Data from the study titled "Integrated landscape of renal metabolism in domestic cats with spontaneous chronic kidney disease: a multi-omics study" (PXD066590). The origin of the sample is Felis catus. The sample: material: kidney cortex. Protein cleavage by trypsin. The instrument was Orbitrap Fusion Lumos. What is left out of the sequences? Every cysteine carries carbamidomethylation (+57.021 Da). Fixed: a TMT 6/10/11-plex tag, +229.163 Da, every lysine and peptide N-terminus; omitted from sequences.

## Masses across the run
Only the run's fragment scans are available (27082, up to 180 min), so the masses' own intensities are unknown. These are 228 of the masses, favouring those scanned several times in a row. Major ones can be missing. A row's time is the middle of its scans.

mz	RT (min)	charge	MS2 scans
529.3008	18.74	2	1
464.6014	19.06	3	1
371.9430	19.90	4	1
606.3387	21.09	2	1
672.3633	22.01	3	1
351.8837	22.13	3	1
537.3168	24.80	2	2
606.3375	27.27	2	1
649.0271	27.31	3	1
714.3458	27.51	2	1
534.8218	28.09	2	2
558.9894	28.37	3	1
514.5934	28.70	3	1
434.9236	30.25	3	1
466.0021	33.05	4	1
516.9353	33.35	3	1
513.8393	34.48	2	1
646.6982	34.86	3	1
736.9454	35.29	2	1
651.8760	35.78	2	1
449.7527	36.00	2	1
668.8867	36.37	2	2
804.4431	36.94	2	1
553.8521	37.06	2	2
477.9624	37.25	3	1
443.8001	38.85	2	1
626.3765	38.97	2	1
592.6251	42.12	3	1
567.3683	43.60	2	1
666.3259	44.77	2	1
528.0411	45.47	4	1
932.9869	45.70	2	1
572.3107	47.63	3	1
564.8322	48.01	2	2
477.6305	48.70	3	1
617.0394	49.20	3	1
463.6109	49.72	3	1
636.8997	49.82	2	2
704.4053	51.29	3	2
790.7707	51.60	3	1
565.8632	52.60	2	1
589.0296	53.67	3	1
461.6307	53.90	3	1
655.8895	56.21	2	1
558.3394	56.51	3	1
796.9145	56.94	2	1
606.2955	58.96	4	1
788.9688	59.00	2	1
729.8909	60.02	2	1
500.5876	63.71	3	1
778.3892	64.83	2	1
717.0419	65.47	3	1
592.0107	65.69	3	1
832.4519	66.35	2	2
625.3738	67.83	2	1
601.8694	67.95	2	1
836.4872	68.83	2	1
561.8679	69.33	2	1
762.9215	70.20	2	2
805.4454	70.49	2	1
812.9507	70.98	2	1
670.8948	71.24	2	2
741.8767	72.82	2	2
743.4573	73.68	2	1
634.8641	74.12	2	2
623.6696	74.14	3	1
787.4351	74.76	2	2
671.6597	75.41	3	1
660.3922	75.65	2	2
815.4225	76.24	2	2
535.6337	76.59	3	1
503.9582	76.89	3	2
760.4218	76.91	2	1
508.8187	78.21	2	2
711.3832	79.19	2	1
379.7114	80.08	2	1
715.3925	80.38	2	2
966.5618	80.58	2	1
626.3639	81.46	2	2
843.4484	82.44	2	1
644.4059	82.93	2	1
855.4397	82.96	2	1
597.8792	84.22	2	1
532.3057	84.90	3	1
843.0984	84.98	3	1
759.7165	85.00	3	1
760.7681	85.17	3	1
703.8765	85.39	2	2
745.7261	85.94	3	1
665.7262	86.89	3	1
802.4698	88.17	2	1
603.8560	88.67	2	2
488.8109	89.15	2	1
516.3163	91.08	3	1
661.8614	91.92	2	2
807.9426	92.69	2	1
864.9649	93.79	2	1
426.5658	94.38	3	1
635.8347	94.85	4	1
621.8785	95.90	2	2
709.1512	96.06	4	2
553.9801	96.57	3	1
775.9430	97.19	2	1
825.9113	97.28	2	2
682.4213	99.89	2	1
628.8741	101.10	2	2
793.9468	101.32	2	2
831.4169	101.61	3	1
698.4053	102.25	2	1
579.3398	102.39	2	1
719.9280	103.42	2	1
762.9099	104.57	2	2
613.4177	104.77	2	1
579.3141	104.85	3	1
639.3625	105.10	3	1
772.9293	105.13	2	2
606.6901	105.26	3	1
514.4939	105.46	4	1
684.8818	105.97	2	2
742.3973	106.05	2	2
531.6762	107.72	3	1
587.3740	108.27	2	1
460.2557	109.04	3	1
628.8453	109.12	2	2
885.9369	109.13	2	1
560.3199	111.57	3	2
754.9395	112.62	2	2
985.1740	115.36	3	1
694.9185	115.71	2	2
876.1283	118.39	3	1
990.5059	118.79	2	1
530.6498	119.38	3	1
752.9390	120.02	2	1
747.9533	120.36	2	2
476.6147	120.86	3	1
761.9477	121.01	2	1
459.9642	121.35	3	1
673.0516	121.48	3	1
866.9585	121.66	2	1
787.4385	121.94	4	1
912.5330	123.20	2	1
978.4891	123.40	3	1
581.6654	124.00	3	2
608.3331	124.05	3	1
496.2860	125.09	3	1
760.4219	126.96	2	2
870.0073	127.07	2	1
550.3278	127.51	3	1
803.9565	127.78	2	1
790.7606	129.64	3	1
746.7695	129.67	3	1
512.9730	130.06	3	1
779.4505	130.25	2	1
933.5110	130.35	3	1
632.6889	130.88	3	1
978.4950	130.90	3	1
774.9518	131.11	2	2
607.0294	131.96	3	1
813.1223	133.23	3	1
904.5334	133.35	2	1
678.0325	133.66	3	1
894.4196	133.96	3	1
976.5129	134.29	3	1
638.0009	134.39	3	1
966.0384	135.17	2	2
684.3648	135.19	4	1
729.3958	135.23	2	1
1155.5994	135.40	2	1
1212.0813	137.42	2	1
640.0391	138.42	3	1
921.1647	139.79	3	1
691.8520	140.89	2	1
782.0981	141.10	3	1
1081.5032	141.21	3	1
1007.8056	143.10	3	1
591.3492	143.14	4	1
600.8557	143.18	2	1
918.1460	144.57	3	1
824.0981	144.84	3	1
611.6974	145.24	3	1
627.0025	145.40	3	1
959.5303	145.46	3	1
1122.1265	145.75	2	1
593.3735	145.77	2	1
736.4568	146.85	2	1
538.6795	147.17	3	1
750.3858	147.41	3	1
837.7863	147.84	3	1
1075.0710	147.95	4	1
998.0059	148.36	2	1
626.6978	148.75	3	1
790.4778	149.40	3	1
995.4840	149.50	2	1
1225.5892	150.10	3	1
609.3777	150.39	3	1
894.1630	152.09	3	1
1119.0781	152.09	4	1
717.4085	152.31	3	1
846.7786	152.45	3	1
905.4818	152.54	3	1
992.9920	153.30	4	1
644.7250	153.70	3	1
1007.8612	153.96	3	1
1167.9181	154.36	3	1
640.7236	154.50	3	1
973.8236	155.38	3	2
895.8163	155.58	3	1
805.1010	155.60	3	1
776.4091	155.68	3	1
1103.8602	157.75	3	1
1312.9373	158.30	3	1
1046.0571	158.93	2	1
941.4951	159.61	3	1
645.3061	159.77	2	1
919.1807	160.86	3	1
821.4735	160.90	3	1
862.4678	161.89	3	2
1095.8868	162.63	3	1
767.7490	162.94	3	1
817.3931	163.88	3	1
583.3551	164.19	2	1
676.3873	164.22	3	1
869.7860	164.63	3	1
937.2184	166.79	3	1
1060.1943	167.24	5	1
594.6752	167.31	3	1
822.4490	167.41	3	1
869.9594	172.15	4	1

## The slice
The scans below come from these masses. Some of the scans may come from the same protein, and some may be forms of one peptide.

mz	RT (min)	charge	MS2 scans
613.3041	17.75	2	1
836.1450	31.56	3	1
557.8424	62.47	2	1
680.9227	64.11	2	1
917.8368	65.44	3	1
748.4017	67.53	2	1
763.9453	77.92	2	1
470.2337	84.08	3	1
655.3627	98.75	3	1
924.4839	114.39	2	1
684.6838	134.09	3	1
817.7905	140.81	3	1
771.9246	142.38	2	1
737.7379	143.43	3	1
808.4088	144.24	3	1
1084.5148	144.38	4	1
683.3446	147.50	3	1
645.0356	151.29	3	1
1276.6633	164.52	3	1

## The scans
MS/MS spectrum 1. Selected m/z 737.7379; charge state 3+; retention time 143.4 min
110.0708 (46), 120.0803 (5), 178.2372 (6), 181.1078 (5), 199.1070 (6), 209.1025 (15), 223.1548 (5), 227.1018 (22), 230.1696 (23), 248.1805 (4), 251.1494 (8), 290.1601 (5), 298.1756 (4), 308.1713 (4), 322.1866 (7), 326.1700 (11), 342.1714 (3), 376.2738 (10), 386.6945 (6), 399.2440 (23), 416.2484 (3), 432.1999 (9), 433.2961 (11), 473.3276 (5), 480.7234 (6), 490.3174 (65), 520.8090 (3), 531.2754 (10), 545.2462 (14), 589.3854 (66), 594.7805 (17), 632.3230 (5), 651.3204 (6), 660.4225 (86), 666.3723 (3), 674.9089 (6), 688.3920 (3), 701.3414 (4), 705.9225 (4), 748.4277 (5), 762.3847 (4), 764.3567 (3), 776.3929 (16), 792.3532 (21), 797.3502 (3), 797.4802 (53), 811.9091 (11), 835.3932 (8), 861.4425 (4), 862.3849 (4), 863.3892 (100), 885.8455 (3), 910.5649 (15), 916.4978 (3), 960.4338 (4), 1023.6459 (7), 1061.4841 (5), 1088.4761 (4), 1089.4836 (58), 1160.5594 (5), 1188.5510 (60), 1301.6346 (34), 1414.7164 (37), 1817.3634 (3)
Suggested sequence: WDTCAPEVILHAVGGK
Confidence in the match: 99%
Source protein: 3'(2'),5'-bisphosphate nucleotidase 1 (BPNT1, A0ABI7W311)
Identified fragments: imm. H (110.0708), internal-HA-CO (181.1078), internal-PE-CO (199.1070), internal-HA (209.1025), internal-LH-CO (223.1548), internal-PE (227.1018), whole tag (230.1696), internal-LH (251.1494), internal-HAV (308.1713), internal-LHA (322.1866), internal-PEV (326.1700), y(1) (376.2738), y(6)(2+) (399.2440), b(1) (416.2484), y(2) (433.2961), y(3) (490.3174), b(2) (531.2754), y(4) (589.3854), b(3) (632.3230), y(5) (660.4225), y(11)(2+) (674.9089), a(4) (764.3567), b(11)(2+) (776.3929), b(4) (792.3532), y(6) (797.4802), b(12)(2+) (811.9091), a(5) (835.3932), b(13)(2+) (861.4425), b(5) (863.3892), y(7) (910.5649), b(6) (960.4338), y(8) (1023.6459), a(7) (1061.4841), b(7) (1089.4836), a(8) (1160.5594), b(8) (1188.5510), b(9) (1301.6346), b(10) (1414.7164)

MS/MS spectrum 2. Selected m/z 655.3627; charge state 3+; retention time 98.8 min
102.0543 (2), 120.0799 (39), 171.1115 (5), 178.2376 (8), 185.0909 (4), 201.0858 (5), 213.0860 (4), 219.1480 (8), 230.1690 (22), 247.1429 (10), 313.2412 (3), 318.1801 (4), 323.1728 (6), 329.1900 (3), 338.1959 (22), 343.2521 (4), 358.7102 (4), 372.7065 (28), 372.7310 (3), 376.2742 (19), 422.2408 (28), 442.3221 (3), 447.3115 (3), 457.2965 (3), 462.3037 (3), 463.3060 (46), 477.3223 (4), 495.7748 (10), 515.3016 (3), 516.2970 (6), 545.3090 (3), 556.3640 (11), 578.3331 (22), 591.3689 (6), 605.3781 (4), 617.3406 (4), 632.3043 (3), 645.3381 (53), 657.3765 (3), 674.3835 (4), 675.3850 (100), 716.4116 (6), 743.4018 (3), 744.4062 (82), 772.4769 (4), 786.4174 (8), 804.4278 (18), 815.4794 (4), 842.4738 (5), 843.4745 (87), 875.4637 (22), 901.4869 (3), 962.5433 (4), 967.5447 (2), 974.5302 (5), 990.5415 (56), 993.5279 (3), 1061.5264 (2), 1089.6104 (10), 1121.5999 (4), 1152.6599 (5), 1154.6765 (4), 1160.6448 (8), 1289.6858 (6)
Suggested sequence: TGQEVVFVAEPDSK
Confidence in the match: 99%
Source protein: Dolichyl-diphosphooligosaccharide--protein glycosyltransferase subunit 2 (RPN2, A0ABI8AH34)
Identified fragments: imm. E (102.0543), imm. F (120.0799), internal-VA (171.1115), internal-PD-CO (185.0909), internal-AE (201.0858), internal-PD (213.0860), internal-VF-CO (219.1480), whole tag (230.1690), internal-VF (247.1429), internal-FVA (318.1801), y(4)-H2O(2+) (329.1900), y(4)(2+) (338.1959), y(1) (376.2742), y(2) (463.3060), b(3) (516.2970), y(3) (578.3331), a(4) (617.3406), b(4) (645.3381), y(4)-H2O (657.3765), y(4) (675.3850), a(5) (716.4116), b(5) (744.4062), y(5)-H2O (786.4174), y(5) (804.4278), a(6) (815.4794), b(6) (843.4745), y(6) (875.4637), a(7) (962.5433), y(7) (974.5302), b(7) (990.5415), b(8) (1089.6104), y(8) (1121.5999), b(9) (1160.6448), b(10) (1289.6858)

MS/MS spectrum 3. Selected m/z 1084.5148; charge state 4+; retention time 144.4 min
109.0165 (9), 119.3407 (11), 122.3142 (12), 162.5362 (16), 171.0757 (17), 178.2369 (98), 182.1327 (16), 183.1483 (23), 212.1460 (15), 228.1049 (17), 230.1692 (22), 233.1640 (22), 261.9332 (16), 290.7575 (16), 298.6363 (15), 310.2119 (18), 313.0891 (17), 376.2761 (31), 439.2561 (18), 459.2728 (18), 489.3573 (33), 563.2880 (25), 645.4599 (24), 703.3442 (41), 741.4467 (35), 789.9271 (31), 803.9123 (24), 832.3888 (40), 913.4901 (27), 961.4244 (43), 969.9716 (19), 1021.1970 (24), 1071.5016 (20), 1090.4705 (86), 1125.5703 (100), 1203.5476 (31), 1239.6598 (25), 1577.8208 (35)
Suggested sequence: TQEDEEEISTSPGVSEFVSDAFDSCNLNQEDLRK via the M+1 peak
Confidence in the match: 85%
Alternative assignments: something unlisted (15%)
Source protein: BSD domain-containing protein (SYAP1, A0ABI7W1V5)
Identified fragments: whole tag (230.1692), y(1) (376.2761), b(2) (459.2728), y(3) (645.4599), b(4) (703.3442), b(5) (832.3888), b(6) (961.4244), y(14)(2+) (969.9716), b(7) (1090.4705), b(8) (1203.5476)

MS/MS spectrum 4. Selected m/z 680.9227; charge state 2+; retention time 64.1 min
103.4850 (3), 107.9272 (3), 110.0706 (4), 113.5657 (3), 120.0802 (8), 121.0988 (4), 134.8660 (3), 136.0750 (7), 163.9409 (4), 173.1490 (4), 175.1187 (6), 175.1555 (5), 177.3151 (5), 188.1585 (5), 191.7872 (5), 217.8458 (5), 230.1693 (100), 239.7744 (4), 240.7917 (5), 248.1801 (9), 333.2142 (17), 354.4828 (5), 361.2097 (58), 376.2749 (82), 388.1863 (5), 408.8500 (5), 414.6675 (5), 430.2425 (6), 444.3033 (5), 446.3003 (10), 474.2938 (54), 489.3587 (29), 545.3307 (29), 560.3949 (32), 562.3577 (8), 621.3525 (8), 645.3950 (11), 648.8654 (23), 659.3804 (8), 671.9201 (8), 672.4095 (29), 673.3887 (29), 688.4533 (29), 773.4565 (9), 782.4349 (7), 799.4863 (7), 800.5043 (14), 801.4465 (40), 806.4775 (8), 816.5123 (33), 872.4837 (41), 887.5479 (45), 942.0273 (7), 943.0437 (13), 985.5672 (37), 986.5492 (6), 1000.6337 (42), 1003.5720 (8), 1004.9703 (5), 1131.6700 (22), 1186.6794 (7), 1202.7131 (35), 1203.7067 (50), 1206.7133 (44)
Suggested sequence: MLAQQAIK
Confidence in the match: 99%
Source protein: Dolichyl-diphosphooligosaccharide--protein glycosyltransferase subunit 2 (RPN2, A0ABI8AH34)
Identified fragments: whole tag (230.1693), a(1) (333.2142), b(1) (361.2097), y(1) (376.2749), a(2) (446.3003), b(2) (474.2938), y(2) (489.3587), b(3) (545.3307), y(3) (560.3949), a(4) (645.3950), prec-H2O(2+) (671.9201), prec-NH3(2+) (672.4095), b(4) (673.3887), y(4) (688.4533), a(5) (773.4565), y(5)-NH3 (799.4863), b(5) (801.4465), y(5) (816.5123), b(6) (872.4837), y(6) (887.5479), b(7) (985.5672), y(7) (1000.6337)

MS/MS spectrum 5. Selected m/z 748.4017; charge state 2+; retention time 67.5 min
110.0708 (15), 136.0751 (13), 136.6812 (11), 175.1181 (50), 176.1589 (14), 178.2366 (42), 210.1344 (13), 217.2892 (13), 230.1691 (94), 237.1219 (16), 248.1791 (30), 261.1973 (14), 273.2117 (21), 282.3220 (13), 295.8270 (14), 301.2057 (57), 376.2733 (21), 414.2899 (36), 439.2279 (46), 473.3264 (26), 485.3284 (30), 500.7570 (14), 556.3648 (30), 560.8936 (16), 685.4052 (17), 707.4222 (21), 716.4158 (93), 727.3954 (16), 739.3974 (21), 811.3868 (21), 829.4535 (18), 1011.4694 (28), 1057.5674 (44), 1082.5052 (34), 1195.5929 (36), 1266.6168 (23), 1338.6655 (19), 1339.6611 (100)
Suggested sequence: ALAAESGLDTYR
Confidence in the match: 99%
Source protein: N-acetyl-alpha-glucosaminidase (NAGLU, A0ABI7X4W2)
Identified fragments: imm. Y (136.0751), y(1) (175.1181), whole tag (230.1691), a(1) (273.2117), b(1) (301.2057), b(2) (414.2899), y(3) (439.2279), b(3) (485.3284), b(4) (556.3648), b(5) (685.4052), prec-H2O(2+) (739.3974), y(7) (811.3868), b(7) (829.4535), y(9) (1011.4694), b(9) (1057.5674), y(10) (1082.5052), y(11) (1195.5929)

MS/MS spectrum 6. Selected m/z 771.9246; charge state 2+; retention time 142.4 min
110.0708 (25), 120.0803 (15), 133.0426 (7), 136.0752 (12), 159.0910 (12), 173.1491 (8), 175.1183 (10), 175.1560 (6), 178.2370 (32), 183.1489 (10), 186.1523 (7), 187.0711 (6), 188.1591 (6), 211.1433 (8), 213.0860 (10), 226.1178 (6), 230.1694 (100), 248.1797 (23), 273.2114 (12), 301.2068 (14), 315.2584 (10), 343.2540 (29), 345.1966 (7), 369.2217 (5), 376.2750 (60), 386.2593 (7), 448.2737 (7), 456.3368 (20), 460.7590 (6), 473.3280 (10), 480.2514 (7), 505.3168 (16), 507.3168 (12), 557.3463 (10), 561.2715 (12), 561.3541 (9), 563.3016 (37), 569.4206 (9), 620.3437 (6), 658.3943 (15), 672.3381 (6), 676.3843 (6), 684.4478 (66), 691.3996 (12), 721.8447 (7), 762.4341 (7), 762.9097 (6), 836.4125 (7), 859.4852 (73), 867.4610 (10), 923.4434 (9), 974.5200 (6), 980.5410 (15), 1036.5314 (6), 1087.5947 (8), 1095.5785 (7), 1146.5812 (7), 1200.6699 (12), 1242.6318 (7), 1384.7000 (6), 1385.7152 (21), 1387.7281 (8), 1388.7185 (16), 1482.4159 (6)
Suggested sequence: AFDICSLMK
Confidence in the match: 99%
Source protein: Complement C5 (C5, A0ABI7X0N2)
Identified fragments: imm. F (120.0803), imm. C(cam) (133.0426), whole tag (230.1694), a(1) (273.2114), b(1) (301.2068), y(1) (376.2750), b(2) (448.2737), y(2) (507.3168), b(3) (563.3016), b(4) (676.3843), prec-H2O(2+) (762.9097), b(5) (836.4125), y(5) (867.4610), b(6) (923.4434), y(6) (980.5410), b(7) (1036.5314), y(7) (1095.5785), y(8) (1242.6318)

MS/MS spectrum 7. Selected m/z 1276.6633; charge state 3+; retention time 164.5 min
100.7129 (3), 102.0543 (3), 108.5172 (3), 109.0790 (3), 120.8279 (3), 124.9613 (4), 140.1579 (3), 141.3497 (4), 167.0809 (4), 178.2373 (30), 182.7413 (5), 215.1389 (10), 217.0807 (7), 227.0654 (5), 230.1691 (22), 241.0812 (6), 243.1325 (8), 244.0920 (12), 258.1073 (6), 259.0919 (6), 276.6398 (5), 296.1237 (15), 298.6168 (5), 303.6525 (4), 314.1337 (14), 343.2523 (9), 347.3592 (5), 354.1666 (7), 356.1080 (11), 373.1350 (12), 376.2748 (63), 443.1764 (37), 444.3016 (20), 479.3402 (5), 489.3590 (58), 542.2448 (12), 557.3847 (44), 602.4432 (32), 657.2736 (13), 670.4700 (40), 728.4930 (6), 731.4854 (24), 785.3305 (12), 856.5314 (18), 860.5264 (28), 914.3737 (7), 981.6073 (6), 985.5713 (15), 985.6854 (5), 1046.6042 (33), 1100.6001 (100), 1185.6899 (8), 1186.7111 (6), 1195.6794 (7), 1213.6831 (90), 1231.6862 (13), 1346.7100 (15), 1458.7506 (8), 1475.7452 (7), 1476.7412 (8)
Suggested sequence: LTIIGEEDLPSEEVDQELIEDGQWEEILK
Confidence in the match: 99%
Source protein: 3'(2'),5'-bisphosphate nucleotidase 1 (BPNT1, A0ABI7W311)
Identified fragments: imm. E (102.0543), internal-TI (215.1389), internal-SE (217.0807), whole tag (230.1691), internal-EE-H2O (241.0812), internal-EL (243.1325), internal-DQ (244.0920), internal-QE (258.1073), internal-EE (259.0919), internal-PSE-H2O (296.1237), internal-PSE (314.1337), b(1) (343.2523), internal-DQE (373.1350), y(1) (376.2748), internal-PSEE (443.1764), b(2) (444.3016), y(2) (489.3590), internal-PSEEV (542.2448), b(3) (557.3847), y(3) (602.4432), internal-PSEEVD (657.2736), b(4) (670.4700), y(4) (731.4854), b(6) (856.5314), y(5) (860.5264), b(7) (985.5713), y(6) (1046.6042), b(8) (1100.6001), a(9) (1185.6899), b(9)-H2O (1195.6794), b(9) (1213.6831), y(8) (1231.6862), y(9) (1346.7100), y(10) (1475.7452), y(10)+i (1476.7412)

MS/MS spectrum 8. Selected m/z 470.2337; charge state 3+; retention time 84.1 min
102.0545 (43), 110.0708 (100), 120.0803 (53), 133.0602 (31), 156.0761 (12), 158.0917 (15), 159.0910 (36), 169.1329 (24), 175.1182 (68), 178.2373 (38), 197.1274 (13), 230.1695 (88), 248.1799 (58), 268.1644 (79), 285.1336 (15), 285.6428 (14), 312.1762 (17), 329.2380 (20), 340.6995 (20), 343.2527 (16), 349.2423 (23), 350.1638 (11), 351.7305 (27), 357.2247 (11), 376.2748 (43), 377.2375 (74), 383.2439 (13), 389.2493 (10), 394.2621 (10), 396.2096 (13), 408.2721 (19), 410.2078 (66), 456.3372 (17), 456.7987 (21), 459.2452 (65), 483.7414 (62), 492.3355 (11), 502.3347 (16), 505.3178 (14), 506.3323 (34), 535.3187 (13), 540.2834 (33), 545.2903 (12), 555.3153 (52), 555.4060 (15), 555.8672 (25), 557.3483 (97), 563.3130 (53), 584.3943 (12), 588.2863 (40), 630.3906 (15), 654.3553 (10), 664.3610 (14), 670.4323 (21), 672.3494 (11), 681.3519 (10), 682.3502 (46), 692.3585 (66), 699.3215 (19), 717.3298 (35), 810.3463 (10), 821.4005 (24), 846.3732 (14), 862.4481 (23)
Suggested sequence: FWEEEFHR
Confidence in the match: 99%
Source protein: Cysteine--tRNA ligase, cytoplasmic (CARS1, A0ABI7W6C8)
Identified fragments: imm. E (102.0545), imm. H (110.0708), imm. F (120.0803), y(1)-NH3 (158.0917), imm. W (159.0910), y(1) (175.1182), whole tag (230.1695), y(4)-H2O(2+) (285.6428), y(2) (312.1762), a(1) (349.2423), y(5)-H2O(2+) (350.1638), b(1) (377.2375), y(3) (459.2452), a(2) (535.3187), b(2) (563.3130), y(4) (588.2863), a(3) (664.3610), b(3) (692.3585), y(5)-H2O (699.3215), y(5) (717.3298), b(4) (821.4005), y(6) (846.3732)

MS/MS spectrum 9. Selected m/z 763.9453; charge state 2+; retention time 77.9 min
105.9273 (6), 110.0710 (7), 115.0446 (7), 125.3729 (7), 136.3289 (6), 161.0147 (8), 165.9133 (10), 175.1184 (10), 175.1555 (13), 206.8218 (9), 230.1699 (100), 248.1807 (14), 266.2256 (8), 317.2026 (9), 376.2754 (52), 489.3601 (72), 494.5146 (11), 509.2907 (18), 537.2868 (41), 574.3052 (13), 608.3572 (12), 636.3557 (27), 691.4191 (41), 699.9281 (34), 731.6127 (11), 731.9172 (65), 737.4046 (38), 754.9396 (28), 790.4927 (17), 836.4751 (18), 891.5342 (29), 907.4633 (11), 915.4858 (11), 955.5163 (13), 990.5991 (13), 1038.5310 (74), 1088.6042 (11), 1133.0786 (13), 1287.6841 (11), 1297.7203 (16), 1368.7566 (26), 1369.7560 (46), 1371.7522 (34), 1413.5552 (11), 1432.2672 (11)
Suggested sequence: SGYVTVSDIK
Confidence in the match: 99%
Source protein: Vacuolar-sorting protein SNF8 (SNF8, A0ABI7ZM24)
Identified fragments: whole tag (230.1699), b(1) (317.2026), y(1) (376.2754), y(2) (489.3601), a(3) (509.2907), b(3) (537.2868), a(4) (608.3572), b(4) (636.3557), y(4) (691.4191), b(5) (737.4046), prec-H2O(2+) (754.9396), y(5) (790.4927), b(6) (836.4751), y(6) (891.5342), y(7) (990.5991), b(8) (1038.5310)

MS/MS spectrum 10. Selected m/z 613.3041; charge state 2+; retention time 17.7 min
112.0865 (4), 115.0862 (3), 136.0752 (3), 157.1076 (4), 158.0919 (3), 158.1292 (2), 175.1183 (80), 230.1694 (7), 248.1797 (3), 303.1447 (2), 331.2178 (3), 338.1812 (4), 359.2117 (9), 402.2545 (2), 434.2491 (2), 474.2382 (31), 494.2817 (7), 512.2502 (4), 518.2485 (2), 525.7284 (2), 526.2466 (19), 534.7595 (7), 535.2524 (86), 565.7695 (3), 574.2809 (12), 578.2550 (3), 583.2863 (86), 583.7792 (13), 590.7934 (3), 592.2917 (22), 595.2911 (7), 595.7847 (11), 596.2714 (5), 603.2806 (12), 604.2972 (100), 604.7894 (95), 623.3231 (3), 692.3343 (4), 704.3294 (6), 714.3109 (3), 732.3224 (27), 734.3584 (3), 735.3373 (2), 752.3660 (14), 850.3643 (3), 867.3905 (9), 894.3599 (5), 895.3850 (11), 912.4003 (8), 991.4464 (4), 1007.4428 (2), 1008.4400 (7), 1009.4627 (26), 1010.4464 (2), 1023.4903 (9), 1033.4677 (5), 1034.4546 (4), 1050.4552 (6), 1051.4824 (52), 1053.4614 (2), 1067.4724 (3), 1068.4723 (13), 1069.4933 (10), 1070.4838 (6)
Suggested sequence: EDEEYRR
Confidence in the match: 99%
Source protein: Acetyl-CoA acetyltransferase, mitochondrial (ACAT1, A0ABI7XE45)
Identified fragments: imm. R-NH3 (112.0865), imm. Y (136.0752), y(1)-H2O (157.1076), y(1)-NH3 (158.0919), y(1) (175.1183), whole tag (230.1694), y(2) (331.2178), b(1) (359.2117), b(2) (474.2382), y(3) (494.2817), b(6)(2+) (526.2466), internal-EEYR (578.2550), b(3) (603.2806), prec-H2O(2+) (604.2972), prec-NH3(2+) (604.7894), y(4) (623.3231), a(4) (704.3294), b(4)-H2O (714.3109), b(4) (732.3224), y(5)-H2O (734.3584), y(5)-NH3 (735.3373), y(5) (752.3660), y(6)-NH3 (850.3643), y(6) (867.3905), b(5) (895.3850), a(6) (1023.4903), b(6)-H2O (1033.4677), b(6)-NH3 (1034.4546), b(6) (1051.4824)

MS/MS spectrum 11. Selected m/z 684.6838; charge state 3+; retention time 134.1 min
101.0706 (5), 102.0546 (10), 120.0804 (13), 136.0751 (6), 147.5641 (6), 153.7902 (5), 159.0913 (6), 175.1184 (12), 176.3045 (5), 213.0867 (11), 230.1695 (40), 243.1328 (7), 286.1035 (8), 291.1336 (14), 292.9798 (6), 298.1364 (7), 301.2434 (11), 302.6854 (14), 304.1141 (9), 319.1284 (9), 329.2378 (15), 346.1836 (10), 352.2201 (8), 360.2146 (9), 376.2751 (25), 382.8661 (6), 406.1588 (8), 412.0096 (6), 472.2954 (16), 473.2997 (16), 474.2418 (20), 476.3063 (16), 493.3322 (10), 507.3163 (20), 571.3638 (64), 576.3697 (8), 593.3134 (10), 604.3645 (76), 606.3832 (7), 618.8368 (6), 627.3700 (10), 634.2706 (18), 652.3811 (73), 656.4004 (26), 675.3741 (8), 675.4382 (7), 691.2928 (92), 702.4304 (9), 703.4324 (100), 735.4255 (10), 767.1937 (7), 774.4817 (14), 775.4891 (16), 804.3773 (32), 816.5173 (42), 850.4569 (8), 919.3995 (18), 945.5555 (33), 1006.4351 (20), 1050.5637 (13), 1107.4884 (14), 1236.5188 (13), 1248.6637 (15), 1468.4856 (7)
Suggested sequence: VFQVLETSDLGCGAGGGR
Confidence in the match: 99%
Source protein: Complement C5 (C5, A0ABI7X0N2)
Identified fragments: imm. Q (101.0706), imm. E (102.0546), imm. F (120.0804), y(1) (175.1184), whole tag (230.1695), internal-LE (243.1328), internal-TSD-H2O (286.1035), a(1) (301.2434), internal-TSD (304.1141), b(1) (329.2378), y(4) (346.1836), y(6) (474.2418), b(2) (476.3063), a(3) (576.3697), b(3) (604.3645), y(7) (634.2706), a(4) (675.4382), y(8) (691.2928), b(4) (703.4324), y(9) (804.3773), b(5) (816.5173), y(10) (919.3995), b(6) (945.5555), y(11) (1006.4351), y(12) (1107.4884), y(13) (1236.5188), b(9) (1248.6637)

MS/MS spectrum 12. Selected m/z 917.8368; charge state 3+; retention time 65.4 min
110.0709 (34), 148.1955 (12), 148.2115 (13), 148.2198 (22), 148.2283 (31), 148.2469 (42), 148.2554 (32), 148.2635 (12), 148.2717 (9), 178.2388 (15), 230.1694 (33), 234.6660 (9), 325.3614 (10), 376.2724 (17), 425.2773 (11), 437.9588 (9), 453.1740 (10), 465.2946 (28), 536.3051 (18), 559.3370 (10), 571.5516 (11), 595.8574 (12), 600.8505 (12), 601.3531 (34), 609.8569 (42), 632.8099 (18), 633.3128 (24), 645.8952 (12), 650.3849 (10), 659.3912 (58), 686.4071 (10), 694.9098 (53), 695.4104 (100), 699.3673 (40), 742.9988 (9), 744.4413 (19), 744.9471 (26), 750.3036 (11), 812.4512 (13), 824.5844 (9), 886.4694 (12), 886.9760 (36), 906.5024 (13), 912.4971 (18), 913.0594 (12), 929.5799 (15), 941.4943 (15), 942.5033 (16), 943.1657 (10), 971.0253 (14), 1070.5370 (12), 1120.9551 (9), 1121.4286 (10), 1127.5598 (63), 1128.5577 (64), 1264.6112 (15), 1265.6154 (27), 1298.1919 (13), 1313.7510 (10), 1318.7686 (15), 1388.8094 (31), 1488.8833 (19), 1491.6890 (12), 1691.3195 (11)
Suggested sequence: KNLDSTTVAVHGEEIYCK
Confidence in the match: 99%
Source protein: Cysteine and glycine-rich protein 1 (CSRP1, A0ABI7W8H2)
Identified fragments: imm. H (110.0709), whole tag (230.1694), y(1) (376.2724), internal-HGEE (453.1740), b(4)(2+) (465.2946), y(2) (536.3051), b(6)(2+) (559.3370), b(7)-H2O(2+) (600.8505), b(7)(2+) (609.8569), y(8)(2+) (632.8099), y(8)(2+)+i (633.3128), b(8)-H2O(2+) (650.3849), b(8)(2+) (659.3912), b(9)(2+) (694.9098), y(3) (699.3673), b(10)(2+) (744.4413), b(10)(2+)+i (744.9471), y(4) (812.4512), b(4) (929.5799), y(5) (941.4943), y(5)+i (942.5033), y(6) (1070.5370), y(7) (1127.5598), y(7)+i (1128.5577), y(8) (1264.6112), b(9) (1388.8094)

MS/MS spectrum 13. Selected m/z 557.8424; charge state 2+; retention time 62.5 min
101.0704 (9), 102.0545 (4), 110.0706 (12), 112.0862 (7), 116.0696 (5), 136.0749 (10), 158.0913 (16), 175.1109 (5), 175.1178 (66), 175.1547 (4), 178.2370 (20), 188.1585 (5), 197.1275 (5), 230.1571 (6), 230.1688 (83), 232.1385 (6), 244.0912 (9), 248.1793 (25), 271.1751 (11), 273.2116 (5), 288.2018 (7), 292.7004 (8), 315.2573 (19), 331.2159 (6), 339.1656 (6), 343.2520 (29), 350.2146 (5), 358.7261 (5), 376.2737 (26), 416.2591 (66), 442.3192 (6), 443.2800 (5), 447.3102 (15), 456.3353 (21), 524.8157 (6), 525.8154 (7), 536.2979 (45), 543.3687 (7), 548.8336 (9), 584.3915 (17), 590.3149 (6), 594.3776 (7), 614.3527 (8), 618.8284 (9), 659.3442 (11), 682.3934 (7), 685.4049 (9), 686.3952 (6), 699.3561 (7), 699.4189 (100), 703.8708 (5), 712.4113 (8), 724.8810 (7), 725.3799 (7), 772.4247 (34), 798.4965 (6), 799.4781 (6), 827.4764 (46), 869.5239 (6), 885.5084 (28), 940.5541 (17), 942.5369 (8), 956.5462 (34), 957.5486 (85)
Suggested sequence: LLQDQLR
Confidence in the match: 95%
Source protein: PH domain-containing protein (MPRIP, A0ABI7YER9)
Identified fragments: imm. Q (101.0704), imm. R-NH3 (112.0862), y(1)-NH3 (158.0913), y(1) (175.1178), whole tag (230.1688), internal-QD (244.0912), y(2)-NH3 (271.1751), y(2) (288.2018), a(1) (315.2573), b(1) (343.2520), y(3) (416.2591), b(2) (456.3353), prec-H2O(2+) (548.8336), b(3) (584.3915), y(5) (659.3442), b(4)-NH3 (682.3934), b(4) (699.4189), y(6) (772.4247), a(5) (799.4781), b(5) (827.4764), b(6) (940.5541)

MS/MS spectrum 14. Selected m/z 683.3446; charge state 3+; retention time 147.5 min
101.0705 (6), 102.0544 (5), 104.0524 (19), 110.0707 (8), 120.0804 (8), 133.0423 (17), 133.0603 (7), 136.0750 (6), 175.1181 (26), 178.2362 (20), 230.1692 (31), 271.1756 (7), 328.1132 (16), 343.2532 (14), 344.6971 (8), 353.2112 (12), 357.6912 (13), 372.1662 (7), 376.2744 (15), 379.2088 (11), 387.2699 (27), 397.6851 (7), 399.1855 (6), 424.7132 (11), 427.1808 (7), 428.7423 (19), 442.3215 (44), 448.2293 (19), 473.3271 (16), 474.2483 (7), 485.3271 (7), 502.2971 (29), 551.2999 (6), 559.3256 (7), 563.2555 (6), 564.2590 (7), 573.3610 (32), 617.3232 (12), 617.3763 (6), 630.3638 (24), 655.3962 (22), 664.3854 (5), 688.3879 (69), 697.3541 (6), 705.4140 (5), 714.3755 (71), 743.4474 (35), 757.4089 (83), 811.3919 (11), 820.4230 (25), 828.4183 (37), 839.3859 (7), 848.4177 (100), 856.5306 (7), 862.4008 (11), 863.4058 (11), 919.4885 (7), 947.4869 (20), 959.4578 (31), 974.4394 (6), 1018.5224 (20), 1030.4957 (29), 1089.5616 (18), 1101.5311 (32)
Suggested sequence: LVMDCVAAMNPDDVLR
Confidence in the match: 99%
Source protein: 3'(2'),5'-bisphosphate nucleotidase 1 (BPNT1, A0ABI7W311)
Identified fragments: imm. M (104.0524), imm. C(cam) (133.0423), y(1) (175.1181), whole tag (230.1692), y(2)-NH3 (271.1756), internal-PDD (328.1132), b(1) (343.2532), y(6)(2+) (357.6912), y(3) (387.2699), internal-PDDV (427.1808), b(2) (442.3215), y(4) (502.2971), b(3) (573.3610), y(5) (617.3232), b(4) (688.3879), y(6)-NH3 (697.3541), y(6) (714.3755), y(7)-NH3 (811.3919), a(5) (820.4230), y(7) (828.4183), b(5) (848.4177), a(6) (919.4885), b(6) (947.4869), y(8) (959.4578), b(7) (1018.5224), y(9) (1030.4957), b(8) (1089.5616), y(10) (1101.5311)

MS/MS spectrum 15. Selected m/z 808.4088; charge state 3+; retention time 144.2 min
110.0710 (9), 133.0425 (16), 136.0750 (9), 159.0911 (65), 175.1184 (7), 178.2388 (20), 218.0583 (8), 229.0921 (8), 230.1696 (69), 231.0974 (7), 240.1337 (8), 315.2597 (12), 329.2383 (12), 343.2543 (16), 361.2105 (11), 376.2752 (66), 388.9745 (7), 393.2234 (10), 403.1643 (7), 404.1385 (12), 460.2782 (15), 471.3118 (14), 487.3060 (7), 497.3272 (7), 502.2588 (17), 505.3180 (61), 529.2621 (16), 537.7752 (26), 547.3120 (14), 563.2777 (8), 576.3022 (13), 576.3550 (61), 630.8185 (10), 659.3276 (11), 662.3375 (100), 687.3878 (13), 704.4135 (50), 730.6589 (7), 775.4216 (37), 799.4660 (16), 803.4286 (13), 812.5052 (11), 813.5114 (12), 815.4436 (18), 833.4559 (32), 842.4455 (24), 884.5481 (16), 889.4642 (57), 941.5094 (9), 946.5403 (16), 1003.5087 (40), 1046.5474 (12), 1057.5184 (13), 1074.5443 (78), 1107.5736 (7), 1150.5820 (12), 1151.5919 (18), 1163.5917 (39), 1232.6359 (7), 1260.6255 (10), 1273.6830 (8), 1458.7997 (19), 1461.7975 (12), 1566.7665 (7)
Suggested sequence: MVSDINNAWGCLEQAEK
Confidence in the match: 99%
Source protein: Actinin alpha 1 (ACTN1, A0ABI8ADT8)
Identified fragments: imm. C(cam) (133.0425), imm. W (159.0911), internal-GC (218.0583), internal-NN (229.0921), whole tag (230.1696), b(1) (361.2105), y(1) (376.2752), internal-CLE (403.1643), internal-WGC (404.1385), b(2) (460.2782), y(2)-H2O (487.3060), y(2) (505.3180), b(3) (547.3120), y(3) (576.3550), b(4) (662.3375), y(4)-NH3 (687.3878), y(4) (704.4135), b(5) (775.4216), y(5)-H2O (815.4436), y(5) (833.4559), b(6) (889.4642), y(6) (946.5403), b(7) (1003.5087), a(8) (1046.5474), b(8)-NH3 (1057.5184), b(8) (1074.5443), y(8) (1163.5917), a(9) (1232.6359), b(9) (1260.6255)

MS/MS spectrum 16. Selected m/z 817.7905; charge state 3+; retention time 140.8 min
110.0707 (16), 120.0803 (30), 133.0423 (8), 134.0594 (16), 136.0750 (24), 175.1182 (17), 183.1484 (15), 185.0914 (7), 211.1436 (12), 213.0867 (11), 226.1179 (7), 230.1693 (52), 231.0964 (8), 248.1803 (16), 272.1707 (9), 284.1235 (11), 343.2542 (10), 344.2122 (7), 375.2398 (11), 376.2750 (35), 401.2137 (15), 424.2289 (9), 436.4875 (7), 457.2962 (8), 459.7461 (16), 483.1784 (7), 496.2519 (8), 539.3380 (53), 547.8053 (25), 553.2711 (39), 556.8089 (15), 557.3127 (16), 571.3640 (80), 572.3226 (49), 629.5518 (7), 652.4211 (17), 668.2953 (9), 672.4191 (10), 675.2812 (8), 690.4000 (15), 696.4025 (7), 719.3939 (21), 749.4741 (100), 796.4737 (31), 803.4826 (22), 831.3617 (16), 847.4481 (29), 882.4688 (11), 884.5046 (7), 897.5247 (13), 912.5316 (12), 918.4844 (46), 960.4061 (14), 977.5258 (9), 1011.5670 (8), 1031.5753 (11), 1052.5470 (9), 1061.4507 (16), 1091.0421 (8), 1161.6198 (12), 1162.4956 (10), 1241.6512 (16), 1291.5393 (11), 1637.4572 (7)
Suggested sequence: LLDPQTNTEIANYPIYK
Confidence in the match: 99%
Source protein: RAB GTPase activating protein 1 (RABGAP1, A0ABI7XEE2)
Identified fragments: imm. Y (136.0750), whole tag (230.1693), b(1) (343.2542), y(4)(2+) (375.2398), y(1) (376.2750), y(2) (539.3380), b(3) (571.3640), y(3) (652.4211), y(4) (749.4741), b(5) (796.4737), b(6) (897.5247), y(5) (912.5316), b(7) (1011.5670), b(9) (1241.6512)

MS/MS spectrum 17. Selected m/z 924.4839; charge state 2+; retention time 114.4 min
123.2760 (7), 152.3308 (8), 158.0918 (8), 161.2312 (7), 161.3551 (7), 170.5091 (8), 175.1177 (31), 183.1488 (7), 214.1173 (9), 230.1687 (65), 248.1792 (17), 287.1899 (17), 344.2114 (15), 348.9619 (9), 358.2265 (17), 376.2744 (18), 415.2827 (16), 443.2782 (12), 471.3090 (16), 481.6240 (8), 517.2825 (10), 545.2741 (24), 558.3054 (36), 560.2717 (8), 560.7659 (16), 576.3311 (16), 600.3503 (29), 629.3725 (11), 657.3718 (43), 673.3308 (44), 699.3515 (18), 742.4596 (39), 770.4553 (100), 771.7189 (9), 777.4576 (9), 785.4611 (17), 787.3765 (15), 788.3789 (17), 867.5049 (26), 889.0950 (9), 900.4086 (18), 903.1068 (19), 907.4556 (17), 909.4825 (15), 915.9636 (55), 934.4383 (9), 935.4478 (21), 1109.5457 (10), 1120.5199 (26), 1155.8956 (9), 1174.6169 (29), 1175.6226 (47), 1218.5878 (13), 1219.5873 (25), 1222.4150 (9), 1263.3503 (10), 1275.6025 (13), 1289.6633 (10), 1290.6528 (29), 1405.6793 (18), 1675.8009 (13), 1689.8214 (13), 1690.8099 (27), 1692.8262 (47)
Suggested sequence: unknown

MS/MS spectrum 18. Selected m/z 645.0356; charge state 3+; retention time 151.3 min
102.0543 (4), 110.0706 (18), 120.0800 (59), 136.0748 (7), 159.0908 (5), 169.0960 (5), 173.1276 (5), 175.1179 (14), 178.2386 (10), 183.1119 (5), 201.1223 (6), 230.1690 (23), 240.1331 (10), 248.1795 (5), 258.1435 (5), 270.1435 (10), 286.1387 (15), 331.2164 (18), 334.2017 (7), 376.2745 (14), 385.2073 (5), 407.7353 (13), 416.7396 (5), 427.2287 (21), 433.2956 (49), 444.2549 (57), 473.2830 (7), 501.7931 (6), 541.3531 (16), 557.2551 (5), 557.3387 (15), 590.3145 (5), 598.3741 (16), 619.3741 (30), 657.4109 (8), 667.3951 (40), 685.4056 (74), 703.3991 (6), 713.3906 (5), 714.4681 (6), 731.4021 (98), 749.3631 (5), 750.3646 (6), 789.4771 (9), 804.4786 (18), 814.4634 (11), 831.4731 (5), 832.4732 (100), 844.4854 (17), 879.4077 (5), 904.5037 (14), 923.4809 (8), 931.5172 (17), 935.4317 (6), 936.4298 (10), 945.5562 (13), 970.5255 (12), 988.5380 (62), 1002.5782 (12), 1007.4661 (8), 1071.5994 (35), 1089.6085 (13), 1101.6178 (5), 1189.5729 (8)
Suggested sequence: TPIGSFLGSLSSLPATR
Confidence in the match: 99%
Source protein: Acetyl-CoA acetyltransferase, mitochondrial (ACAT1, A0ABI7XE45)
Identified fragments: imm. F (120.0800), internal-PA (169.0960), internal-SL-CO (173.1276), y(1) (175.1179), internal-SL-H2O (183.1119), internal-SL (201.1223), whole tag (230.1690), internal-IGS-H2O (240.1331), internal-IGS (258.1435), internal-PAT (270.1435), b(1) (331.2164), internal-SSLP (385.2073), y(4)-NH3 (427.2287), y(4) (444.2549), b(3) (541.3531), y(5) (557.3387), b(4) (598.3741), a(5) (657.4109), b(5)-H2O (667.3951), b(5) (685.4056), y(7)-H2O (713.3906), y(7) (731.4021), a(6) (804.4786), b(6)-H2O (814.4634), b(6) (832.4732), y(8) (844.4854), y(9) (931.5172), b(7) (945.5562), y(10)-H2O (970.5255), y(10) (988.5380), b(8) (1002.5782), b(9)-H2O (1071.5994), b(9) (1089.6085), y(11) (1101.6178)

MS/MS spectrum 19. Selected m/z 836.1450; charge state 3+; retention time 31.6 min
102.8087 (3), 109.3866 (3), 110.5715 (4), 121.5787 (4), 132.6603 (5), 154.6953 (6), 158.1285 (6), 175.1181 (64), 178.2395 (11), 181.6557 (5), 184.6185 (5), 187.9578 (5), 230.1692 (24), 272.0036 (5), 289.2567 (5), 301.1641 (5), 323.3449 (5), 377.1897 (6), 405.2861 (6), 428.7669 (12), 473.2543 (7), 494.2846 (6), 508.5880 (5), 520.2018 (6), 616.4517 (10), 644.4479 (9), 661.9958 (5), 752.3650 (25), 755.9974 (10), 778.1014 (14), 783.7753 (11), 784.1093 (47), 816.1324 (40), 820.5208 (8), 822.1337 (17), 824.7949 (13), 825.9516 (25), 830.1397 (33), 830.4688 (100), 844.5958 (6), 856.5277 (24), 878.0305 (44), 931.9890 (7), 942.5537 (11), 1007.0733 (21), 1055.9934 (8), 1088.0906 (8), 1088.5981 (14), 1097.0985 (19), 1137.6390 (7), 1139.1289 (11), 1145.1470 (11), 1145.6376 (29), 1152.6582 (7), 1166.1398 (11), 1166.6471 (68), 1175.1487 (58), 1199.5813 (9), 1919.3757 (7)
Relative to scan 10, the neutral mass is about 1280.82 Da heavier. The peaks in common include scan 10's y(1), y(3) and y(5). Shifted by that mass, divided by the ion's charge: scan 10's b(6)(2+) to 1166.6471 (b(14)(2+) here).
Suggested sequence: GKPDVVVKEDEEYRR
Confidence in the match: 99%
Source protein: Acetyl-CoA acetyltransferase, mitochondrial (ACAT1, A0ABI7XE45)
Identified fragments: y(1) (175.1181), whole tag (230.1692), b(4)(2+) (428.7669), y(3) (494.2846), a(2) (616.4517), b(2) (644.4479), y(5) (752.3650), b(8)(2+) (755.9974), b(9)(2+) (820.5208), y(11)(2+) (825.9516), prec-H2O(3+) (830.1397), prec-NH3(3+) (830.4688), b(4) (856.5277), b(10)(2+) (878.0305), y(13)(2+) (931.9890), b(11)(2+) (942.5537), b(12)(2+) (1007.0733), b(13)(2+) (1088.5981), b(14)(2+) (1166.6471)

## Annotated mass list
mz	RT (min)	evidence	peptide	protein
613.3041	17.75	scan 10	EDEEYRR	ACAT1
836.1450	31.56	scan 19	GKPDVVVKEDEEYRR	ACAT1
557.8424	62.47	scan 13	LLQDQLR	MPRIP
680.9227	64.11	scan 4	MLAQQAIK	RPN2
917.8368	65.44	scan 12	KNLDSTTVAVHGEEIYCK	CSRP1
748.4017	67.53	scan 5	ALAAESGLDTYR	NAGLU
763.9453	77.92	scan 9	SGYVTVSDIK	SNF8
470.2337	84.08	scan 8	FWEEEFHR	CARS1
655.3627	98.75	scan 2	TGQEVVFVAEPDSK	RPN2
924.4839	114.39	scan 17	unlabelled	-
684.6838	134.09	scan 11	VFQVLETSDLGCGAGGGR	Complement C5 (A0ABI7X0N2)
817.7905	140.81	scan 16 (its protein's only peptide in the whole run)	LLDPQTNTEIANYPIYK	RABGAP1 (rests on one peptide)
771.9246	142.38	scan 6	AFDICSLMK	Complement C5 (A0ABI7X0N2)
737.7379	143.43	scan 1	WDTCAPEVILHAVGGK	BPNT1
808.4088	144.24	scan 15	MVSDINNAWGCLEQAEK	ACTN1
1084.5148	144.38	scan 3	TQEDEEEISTSPGVSEFVSDAFDSCNLNQEDLRK via the M+1 peak	SYAP1
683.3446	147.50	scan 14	LVMDCVAAMNPDDVLR	BPNT1
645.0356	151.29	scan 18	TPIGSFLGSLSSLPATR	ACAT1
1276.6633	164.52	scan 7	LTIIGEEDLPSEEVDQELIEDGQWEEILK	BPNT1

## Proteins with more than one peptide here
- Scans 1, 7 and 14: 3 peptides of 3'(2'),5'-bisphosphate nucleotidase 1 (BPNT1, A0ABI7W311). These scans cover residues 69-97, 202-217 and 246-261 of its 308 residues.
- Scans 2 and 4: 2 peptides of Dolichyl-diphosphooligosaccharide--protein glycosyltransferase subunit 2 (RPN2, A0ABI8AH34). These scans cover residues 485-498 and 662-669 of its 673 residues.
- Scans 6 and 11: 2 peptides of Complement C5 (C5, A0ABI7X0N2). These scans cover residues 624-641 and 1156-1164 of its 1680 residues.
- Scans 10, 18 and 19: 3 peptides of Acetyl-CoA acetyltransferase, mitochondrial (ACAT1, A0ABI7XE45). These scans cover residues 50-66 and 244-258 of its 427 residues.